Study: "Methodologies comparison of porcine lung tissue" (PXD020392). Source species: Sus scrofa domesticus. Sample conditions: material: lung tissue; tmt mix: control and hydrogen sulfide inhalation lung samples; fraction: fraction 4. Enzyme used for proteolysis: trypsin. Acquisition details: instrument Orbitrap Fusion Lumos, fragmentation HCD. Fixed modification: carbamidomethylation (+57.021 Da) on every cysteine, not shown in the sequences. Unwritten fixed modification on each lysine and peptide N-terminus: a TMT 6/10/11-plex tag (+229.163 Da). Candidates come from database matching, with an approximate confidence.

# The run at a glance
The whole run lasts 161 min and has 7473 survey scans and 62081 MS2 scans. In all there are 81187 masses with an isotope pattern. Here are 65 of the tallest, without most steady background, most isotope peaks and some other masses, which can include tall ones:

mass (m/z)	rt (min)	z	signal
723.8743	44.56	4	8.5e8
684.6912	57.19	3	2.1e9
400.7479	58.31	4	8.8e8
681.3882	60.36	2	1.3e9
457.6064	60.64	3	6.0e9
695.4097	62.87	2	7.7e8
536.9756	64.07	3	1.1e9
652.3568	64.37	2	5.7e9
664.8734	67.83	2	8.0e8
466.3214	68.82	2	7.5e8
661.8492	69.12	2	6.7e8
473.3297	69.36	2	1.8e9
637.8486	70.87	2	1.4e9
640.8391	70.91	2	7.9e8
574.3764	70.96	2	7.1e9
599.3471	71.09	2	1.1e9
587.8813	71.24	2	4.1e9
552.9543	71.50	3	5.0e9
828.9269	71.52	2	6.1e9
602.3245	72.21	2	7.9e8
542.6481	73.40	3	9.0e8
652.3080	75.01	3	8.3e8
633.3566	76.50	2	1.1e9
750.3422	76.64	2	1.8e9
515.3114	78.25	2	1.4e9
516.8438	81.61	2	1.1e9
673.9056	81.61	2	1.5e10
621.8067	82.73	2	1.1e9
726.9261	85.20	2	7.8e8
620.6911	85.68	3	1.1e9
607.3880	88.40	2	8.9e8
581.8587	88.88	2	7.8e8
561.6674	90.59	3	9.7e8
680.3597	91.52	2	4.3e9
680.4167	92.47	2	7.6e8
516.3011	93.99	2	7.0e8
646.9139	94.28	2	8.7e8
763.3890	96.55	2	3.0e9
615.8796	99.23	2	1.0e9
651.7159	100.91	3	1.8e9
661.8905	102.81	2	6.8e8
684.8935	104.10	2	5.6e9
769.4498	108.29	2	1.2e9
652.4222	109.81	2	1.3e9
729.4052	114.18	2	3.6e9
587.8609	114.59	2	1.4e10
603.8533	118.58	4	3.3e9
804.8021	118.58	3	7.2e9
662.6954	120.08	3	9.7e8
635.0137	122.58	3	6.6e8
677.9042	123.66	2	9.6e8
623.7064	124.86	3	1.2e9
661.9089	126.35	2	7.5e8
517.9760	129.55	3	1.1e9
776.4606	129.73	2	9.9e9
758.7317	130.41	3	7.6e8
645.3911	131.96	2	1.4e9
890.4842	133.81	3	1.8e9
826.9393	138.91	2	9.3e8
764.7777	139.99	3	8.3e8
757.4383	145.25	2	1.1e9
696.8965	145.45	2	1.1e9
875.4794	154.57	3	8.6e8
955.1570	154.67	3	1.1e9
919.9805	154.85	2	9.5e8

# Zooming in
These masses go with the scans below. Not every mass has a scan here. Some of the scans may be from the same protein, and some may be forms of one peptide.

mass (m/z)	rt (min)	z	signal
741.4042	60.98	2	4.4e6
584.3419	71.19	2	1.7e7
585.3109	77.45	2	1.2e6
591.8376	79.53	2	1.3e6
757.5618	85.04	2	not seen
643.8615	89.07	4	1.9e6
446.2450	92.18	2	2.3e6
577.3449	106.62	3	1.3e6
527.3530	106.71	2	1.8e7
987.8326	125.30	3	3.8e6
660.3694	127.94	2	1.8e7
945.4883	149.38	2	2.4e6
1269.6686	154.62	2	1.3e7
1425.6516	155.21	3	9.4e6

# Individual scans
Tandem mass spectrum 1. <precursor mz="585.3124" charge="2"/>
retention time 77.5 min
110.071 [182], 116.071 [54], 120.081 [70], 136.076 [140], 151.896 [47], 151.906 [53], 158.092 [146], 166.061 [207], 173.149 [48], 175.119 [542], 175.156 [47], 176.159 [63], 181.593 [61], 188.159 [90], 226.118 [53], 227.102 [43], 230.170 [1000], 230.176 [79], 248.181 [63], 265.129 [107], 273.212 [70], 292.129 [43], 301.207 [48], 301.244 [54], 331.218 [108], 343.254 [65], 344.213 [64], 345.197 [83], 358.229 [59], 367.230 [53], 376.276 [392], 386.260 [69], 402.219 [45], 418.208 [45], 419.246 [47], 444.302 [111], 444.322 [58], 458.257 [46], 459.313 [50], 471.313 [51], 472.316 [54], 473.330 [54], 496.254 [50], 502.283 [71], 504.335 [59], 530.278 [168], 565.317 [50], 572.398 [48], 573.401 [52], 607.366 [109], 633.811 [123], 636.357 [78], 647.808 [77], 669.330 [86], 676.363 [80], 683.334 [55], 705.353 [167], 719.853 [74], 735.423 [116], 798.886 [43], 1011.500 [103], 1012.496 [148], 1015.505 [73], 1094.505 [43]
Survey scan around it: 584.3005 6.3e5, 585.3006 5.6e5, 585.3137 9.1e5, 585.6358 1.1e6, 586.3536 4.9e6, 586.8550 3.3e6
Possible peptides:
1. TLYQMER (65%)
Source protein: P-type phospholipid transporter (ABCA1, A0A8D0NFM0), if the peptide is right
Peaks accounted for:
mz,ion
136.076,imm. Y
158.092,y1-NH3
175.119,y1
230.170,tag ion
331.218,b1
444.302,b2
607.366,b3
735.423,b4

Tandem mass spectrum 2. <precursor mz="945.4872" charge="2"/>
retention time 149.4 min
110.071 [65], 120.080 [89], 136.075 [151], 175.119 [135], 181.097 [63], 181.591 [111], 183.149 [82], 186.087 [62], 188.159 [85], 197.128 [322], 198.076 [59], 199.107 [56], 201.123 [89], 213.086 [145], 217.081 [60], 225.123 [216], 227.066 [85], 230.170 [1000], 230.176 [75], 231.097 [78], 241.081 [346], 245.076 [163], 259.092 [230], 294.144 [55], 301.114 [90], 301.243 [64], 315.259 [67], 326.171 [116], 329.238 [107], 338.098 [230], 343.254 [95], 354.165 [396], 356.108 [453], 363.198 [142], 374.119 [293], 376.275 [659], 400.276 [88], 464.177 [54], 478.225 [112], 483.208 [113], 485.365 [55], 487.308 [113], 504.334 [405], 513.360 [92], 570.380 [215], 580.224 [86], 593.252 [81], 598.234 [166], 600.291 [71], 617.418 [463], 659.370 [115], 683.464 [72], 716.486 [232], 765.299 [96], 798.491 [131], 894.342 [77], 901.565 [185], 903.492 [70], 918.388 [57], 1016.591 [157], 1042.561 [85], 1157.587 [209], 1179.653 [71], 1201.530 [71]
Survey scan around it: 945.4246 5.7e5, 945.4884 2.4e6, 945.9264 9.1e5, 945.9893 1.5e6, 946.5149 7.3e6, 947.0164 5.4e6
Possible peptides: unknown

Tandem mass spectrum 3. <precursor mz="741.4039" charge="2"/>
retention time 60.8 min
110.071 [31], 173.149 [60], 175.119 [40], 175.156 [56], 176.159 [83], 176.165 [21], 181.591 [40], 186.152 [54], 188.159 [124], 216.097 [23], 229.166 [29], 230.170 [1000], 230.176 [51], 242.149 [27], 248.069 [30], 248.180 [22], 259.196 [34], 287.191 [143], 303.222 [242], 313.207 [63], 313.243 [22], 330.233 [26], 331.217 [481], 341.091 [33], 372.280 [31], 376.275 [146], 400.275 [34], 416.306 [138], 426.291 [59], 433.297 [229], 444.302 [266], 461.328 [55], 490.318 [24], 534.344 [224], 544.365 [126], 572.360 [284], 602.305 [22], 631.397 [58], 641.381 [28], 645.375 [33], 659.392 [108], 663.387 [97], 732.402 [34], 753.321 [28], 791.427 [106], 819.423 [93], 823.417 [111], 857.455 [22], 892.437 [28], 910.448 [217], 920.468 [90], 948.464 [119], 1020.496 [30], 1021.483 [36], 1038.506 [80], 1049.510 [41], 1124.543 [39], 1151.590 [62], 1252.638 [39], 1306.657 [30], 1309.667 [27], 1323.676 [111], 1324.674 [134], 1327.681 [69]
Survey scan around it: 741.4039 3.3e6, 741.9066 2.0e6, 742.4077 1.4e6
Possible peptides:
1. TLQSCETGK (99%)
Source protein: Mono-ADP ribosylhydrolase 1 (MACROD1, A0A8D1EX93)
Peaks accounted for:
mz,ion
216.097,internal-QS
230.170,tag ion
242.149,internal-LQ
248.069,internal-SC
303.222,a1
331.217,b1
376.275,y1
416.306,a2
426.291,b2-H2O
433.297,y2
444.302,b2
534.344,y3
544.365,a3
572.360,b3
631.397,a4
641.381,b4-H2O
645.375,y4-H2O
659.392,b4
663.387,y4
732.402,p-H2O^2
791.427,a5
819.423,b5
823.417,y5
892.437,y6-H2O
910.448,y6
920.468,a6
948.464,b6
1020.496,y7-H2O
1021.483,y7-NH3
1038.506,y7
1049.510,b7
1151.590,y8

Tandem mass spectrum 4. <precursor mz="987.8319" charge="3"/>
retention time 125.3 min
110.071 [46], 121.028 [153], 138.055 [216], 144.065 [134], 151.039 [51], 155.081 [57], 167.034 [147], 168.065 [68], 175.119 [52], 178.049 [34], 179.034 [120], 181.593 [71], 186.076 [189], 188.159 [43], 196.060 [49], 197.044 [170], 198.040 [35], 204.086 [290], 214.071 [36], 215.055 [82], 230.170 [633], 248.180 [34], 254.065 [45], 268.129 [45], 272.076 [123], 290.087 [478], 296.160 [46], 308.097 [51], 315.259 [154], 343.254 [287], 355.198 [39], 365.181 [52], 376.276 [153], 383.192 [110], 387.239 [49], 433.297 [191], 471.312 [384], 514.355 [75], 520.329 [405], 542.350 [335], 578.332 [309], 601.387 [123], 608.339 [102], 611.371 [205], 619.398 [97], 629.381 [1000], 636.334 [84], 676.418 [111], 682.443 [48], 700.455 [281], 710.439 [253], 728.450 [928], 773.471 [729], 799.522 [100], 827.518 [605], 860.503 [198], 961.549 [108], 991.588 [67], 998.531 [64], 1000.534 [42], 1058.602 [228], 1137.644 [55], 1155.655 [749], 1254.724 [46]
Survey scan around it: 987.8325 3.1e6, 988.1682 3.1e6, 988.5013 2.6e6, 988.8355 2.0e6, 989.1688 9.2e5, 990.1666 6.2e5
Possible peptides: no peptide assigned

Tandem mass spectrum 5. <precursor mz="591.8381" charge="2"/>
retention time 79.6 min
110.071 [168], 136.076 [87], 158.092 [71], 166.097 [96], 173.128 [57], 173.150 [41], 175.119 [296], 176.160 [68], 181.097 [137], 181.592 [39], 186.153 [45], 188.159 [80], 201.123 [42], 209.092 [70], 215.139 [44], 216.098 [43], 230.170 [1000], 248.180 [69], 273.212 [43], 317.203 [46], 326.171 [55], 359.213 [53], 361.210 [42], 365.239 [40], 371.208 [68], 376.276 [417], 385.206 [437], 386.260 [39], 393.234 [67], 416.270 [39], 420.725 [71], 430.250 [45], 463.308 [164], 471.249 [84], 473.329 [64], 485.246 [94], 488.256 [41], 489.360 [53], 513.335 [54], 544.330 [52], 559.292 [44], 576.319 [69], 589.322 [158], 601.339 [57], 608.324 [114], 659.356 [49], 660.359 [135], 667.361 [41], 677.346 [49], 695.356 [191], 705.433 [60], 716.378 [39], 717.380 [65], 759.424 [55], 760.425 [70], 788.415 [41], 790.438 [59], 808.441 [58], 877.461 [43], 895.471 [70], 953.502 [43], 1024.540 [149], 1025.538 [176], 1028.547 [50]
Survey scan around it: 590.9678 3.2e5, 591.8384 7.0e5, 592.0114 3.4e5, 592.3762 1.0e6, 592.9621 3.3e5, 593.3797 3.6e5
Possible peptides:
1. YSQSISLR (99%)
Source protein: Solute carrier family 53 member 1 (A0A8D1UCI7)
Peaks accounted for:
mz,ion
136.076,imm. Y
158.092,y1-NH3
175.119,y1
230.170,tag ion
365.239,a1
393.234,b1
608.324,b3
667.361,a4
677.346,b4-H2O
695.356,b4
790.438,y7
808.441,b5
877.461,b6-H2O
895.471,b6

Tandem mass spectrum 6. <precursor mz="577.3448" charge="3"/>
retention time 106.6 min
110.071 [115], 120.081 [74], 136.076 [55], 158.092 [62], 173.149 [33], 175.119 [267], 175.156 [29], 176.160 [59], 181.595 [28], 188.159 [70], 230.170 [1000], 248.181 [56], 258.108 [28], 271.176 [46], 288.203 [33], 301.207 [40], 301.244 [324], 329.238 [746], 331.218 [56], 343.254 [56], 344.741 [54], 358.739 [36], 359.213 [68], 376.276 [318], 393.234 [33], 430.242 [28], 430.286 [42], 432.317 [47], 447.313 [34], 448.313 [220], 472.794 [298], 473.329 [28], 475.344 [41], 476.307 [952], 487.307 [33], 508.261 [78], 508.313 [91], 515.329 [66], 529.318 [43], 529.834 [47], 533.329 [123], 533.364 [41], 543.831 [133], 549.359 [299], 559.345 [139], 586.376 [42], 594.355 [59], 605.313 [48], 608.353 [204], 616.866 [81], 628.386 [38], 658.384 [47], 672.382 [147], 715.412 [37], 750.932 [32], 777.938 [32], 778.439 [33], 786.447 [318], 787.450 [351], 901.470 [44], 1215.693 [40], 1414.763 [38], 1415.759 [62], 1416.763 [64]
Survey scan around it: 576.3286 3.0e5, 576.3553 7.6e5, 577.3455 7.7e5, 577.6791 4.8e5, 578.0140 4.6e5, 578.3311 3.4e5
Possible peptides:
1. EKLDAAEQVLR (99%)
Source protein: P-type phospholipid transporter (ABCA1, A0A8D0NFM0)
Peaks accounted for:
mz,ion
158.092,y1-NH3
175.119,y1
230.170,tag ion
258.108,internal-DAA
271.176,y2-NH3
288.203,y2
331.218,a1
358.739,b2^2
359.213,b1
472.794,b4^2
508.313,b5^2
515.329,y4
543.831,b6^2
586.376,internal-KLD
608.353,b7^2
672.382,b8^2
715.412,y6
786.447,y7
901.470,y8
1215.693,b7

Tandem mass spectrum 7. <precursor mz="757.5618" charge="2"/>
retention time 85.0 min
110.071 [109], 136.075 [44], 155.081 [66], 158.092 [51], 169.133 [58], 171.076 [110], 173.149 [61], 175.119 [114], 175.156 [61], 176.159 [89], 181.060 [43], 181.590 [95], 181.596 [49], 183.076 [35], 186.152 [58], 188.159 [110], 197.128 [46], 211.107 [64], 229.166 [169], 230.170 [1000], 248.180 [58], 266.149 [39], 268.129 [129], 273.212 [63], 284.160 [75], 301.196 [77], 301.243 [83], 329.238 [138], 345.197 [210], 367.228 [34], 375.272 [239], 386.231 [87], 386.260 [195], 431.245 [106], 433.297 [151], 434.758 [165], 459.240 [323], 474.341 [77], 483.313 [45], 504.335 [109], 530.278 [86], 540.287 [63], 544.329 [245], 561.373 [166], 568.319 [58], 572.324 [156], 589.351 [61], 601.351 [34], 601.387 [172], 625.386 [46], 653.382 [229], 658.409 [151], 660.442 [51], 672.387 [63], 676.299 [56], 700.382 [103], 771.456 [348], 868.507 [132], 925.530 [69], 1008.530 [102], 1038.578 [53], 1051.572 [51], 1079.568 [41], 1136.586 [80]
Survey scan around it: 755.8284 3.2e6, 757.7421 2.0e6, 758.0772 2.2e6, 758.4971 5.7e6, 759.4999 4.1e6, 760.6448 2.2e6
Possible peptides: no confident match

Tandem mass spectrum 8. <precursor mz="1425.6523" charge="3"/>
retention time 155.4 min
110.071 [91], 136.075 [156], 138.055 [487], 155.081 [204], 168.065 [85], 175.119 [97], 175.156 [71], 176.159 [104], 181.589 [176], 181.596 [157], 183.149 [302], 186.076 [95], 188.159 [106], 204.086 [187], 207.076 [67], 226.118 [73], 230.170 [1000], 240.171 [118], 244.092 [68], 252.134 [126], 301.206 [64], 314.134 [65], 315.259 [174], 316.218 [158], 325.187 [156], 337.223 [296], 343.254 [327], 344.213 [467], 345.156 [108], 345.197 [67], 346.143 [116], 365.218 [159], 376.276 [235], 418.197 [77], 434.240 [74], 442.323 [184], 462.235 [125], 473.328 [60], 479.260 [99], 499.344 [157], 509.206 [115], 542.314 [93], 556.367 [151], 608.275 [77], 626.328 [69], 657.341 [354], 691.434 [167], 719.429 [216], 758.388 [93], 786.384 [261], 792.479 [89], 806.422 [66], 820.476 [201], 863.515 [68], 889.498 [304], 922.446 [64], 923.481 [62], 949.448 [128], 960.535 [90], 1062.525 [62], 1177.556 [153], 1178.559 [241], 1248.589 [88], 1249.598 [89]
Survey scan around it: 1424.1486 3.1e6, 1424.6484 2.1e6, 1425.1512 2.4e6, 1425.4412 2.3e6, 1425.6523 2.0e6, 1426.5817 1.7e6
Possible peptides: no confident match

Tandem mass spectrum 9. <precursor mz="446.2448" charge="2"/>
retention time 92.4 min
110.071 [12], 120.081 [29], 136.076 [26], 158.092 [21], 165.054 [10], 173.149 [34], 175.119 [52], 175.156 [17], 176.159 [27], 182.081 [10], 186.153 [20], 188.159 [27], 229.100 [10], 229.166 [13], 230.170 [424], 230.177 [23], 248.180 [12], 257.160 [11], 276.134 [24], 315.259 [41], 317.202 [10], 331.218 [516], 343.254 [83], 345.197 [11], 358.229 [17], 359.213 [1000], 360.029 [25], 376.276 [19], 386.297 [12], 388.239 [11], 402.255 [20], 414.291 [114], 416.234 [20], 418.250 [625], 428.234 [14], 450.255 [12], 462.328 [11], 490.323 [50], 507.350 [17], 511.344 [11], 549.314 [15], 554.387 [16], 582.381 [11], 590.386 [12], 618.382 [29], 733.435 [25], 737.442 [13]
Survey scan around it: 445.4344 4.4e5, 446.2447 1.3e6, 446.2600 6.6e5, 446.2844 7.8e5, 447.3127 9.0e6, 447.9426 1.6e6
Possible peptides: unidentified

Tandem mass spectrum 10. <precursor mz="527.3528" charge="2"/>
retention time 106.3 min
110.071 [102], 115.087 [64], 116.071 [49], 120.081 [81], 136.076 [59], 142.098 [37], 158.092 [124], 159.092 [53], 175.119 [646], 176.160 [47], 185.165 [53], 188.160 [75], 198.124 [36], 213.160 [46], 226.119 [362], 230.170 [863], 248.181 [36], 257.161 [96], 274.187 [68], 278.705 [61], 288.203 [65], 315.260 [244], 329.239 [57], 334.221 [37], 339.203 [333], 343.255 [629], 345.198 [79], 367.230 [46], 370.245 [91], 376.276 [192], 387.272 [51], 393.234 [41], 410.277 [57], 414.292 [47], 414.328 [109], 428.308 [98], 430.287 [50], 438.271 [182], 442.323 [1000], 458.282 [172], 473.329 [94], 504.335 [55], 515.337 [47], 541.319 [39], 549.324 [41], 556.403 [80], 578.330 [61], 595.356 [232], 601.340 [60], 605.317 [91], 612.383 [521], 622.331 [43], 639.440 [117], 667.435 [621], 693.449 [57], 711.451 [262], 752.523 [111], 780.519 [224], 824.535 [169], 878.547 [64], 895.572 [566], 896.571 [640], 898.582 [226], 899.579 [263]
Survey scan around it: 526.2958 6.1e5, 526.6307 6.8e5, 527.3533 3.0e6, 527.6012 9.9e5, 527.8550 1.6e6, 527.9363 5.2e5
Possible peptides:
1. LVPQLVR (99%)
Source protein: AP-1 complex subunit gamma (AP1G1, A0A4X1SLQ9)
Peaks accounted for:
mz,ion
158.092,y1-NH3
175.119,y1
185.165,internal-LV-CO
198.124,internal-PQ-CO
213.160,internal-LV
226.119,internal-PQ
230.170,tag ion
257.161,y2-NH3
274.187,y2
315.260,a1
339.203,internal-PQL
343.255,b1
370.245,y3-NH3
387.272,y3
414.328,a2
438.271,internal-VPQL
442.323,b2
595.356,y5-NH3
612.383,y5
639.440,a4
667.435,b4
711.451,y6
752.523,a5
780.519,b5

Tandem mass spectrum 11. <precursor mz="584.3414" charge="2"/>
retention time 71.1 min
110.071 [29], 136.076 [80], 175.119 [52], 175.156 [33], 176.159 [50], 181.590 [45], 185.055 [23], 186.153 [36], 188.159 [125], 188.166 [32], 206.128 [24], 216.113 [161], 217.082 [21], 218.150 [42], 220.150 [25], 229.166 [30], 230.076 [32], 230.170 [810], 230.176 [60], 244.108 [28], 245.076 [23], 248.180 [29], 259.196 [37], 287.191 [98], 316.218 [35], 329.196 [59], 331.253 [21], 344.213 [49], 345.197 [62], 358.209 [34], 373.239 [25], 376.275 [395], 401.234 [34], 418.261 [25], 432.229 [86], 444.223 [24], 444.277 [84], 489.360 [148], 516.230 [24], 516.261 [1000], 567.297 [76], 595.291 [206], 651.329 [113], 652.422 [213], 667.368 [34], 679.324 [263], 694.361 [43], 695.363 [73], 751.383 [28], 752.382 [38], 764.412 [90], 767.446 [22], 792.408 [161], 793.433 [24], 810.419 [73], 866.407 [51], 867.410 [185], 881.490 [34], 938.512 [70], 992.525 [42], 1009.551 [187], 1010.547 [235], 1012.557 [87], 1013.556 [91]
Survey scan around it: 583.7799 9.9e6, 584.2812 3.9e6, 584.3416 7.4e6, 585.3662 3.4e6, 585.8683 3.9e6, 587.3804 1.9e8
Possible peptides:
1. GGGDYLK (99%)
Source protein: 1-acyl-sn-glycerol-3-phosphate acyltransferase (A0A4X1V8W3)
Peaks accounted for:
mz,ion
136.076,imm. Y
230.076,internal-GGD
230.170,tag ion
259.196,a1
287.191,b1
316.218,a2
344.213,b2
373.239,a3
376.275,y1
401.234,b3
489.360,y2
516.261,b4
651.329,a5
652.422,y3
679.324,b5
764.412,a6
767.446,y4
792.408,b6
881.490,y6

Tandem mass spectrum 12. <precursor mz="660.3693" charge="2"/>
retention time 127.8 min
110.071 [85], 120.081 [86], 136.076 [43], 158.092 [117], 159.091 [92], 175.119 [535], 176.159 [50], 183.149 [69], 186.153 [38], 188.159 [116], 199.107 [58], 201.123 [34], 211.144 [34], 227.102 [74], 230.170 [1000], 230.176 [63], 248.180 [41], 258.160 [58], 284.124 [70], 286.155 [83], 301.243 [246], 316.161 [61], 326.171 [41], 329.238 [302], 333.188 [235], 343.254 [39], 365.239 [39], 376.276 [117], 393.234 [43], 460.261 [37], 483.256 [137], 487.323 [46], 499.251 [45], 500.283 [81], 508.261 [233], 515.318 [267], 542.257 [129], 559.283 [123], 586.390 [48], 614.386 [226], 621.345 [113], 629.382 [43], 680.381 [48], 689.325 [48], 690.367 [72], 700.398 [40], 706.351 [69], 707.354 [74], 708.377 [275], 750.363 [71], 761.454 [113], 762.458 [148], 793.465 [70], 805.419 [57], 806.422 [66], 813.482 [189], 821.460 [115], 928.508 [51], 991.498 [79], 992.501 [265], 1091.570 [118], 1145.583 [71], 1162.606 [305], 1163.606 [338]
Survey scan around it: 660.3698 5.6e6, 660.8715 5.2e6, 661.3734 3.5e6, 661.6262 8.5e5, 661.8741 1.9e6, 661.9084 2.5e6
Possible peptides:
1. VWVFPEGTR (99%)
Source protein: 1-acyl-sn-glycerol-3-phosphate acyltransferase (A0A4X1V8W3)
Peaks accounted for:
mz,ion
120.081,imm. F
158.092,y1-NH3
159.091,imm. W
175.119,y1
230.170,tag ion
284.124,internal-PEG
301.243,a1
316.161,y3-NH3
329.238,b1
333.188,y3
487.323,a2
515.318,b2
542.257,y5-NH3
559.283,y5
586.390,a3
614.386,b3
689.325,y6-NH3
706.351,y6
761.454,b4
805.419,y7
991.498,y8
Likely interfering peptide: YDLSLPLDR (2+, m/z 660.87): y4 500.283, b2 508.261, b3 621.345, y6 700.398, b4 708.377, y7 813.482, b5 821.460, y8 928.508

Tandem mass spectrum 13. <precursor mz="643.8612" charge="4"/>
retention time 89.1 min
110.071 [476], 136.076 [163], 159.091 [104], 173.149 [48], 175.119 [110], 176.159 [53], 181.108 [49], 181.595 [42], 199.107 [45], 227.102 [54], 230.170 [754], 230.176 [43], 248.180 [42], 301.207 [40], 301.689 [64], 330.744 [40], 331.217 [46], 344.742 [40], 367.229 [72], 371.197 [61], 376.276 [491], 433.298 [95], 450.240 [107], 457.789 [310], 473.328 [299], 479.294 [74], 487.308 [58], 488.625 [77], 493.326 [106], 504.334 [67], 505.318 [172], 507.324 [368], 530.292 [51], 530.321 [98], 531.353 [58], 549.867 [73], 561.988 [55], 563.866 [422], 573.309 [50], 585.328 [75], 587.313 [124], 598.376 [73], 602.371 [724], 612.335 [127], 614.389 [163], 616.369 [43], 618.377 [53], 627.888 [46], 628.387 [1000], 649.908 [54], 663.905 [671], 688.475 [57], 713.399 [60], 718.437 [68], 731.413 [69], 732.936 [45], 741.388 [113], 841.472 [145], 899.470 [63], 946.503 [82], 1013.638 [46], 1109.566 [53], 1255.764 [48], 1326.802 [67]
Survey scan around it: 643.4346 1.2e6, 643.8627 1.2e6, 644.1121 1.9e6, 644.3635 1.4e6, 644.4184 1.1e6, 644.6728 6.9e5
Possible peptides:
1. TKPEVLEAHYGSAEPEK (99%)
Source protein: Filamin A interacting protein 1 (FILIP1, A0A287A8F1)
Peaks accounted for:
mz,ion
110.071,imm. H
136.076,imm. Y
199.107,internal-PE-CO
227.102,internal-PE
230.170,tag ion
301.689,y3^2
331.217,b1
344.742,b2^2
376.276,y1
457.789,b4^2
487.308,y2-H2O
488.625,b9^3
505.318,y2
507.324,b5^2
561.988,b11^3
563.866,b6^2
602.371,y3
628.387,b7^2
663.905,b8^2
688.475,b2
713.399,y4-H2O
731.413,y4
946.503,y7
1013.638,b5
1109.566,y8
1255.764,b7
1326.802,b8

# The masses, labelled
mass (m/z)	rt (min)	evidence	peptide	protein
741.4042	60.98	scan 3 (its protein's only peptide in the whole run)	TLQSCETGK	MACROD1 (rests on one peptide)
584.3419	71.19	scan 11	GGGDYLK	1-acyl-sn-glycerol-3-phosphate acyltransferase (A0A4X1V8W3)
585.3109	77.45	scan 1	TLYQMER (uncertain)	ABCA1, if the peptide is right
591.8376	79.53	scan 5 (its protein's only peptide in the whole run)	YSQSISLR	Solute carrier family 53 member 1 (A0A8D1UCI7) (rests on one peptide)
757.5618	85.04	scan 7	unknown	-
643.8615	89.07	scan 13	TKPEVLEAHYGSAEPEK	FILIP1
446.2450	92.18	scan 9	unknown	-
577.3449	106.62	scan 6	EKLDAAEQVLR	ABCA1
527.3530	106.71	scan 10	LVPQLVR	AP1G1
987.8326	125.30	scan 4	unknown	-
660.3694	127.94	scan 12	VWVFPEGTR	1-acyl-sn-glycerol-3-phosphate acyltransferase (A0A4X1V8W3)
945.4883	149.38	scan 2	unknown	-
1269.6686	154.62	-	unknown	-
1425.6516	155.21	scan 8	unknown	-

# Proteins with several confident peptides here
- Scans 11 and 12: 2 peptides of 1-acyl-sn-glycerol-3-phosphate acyltransferase (A0A4X1V8W3). These scans cover residues 302-310 and 400-406 of its 416 residues.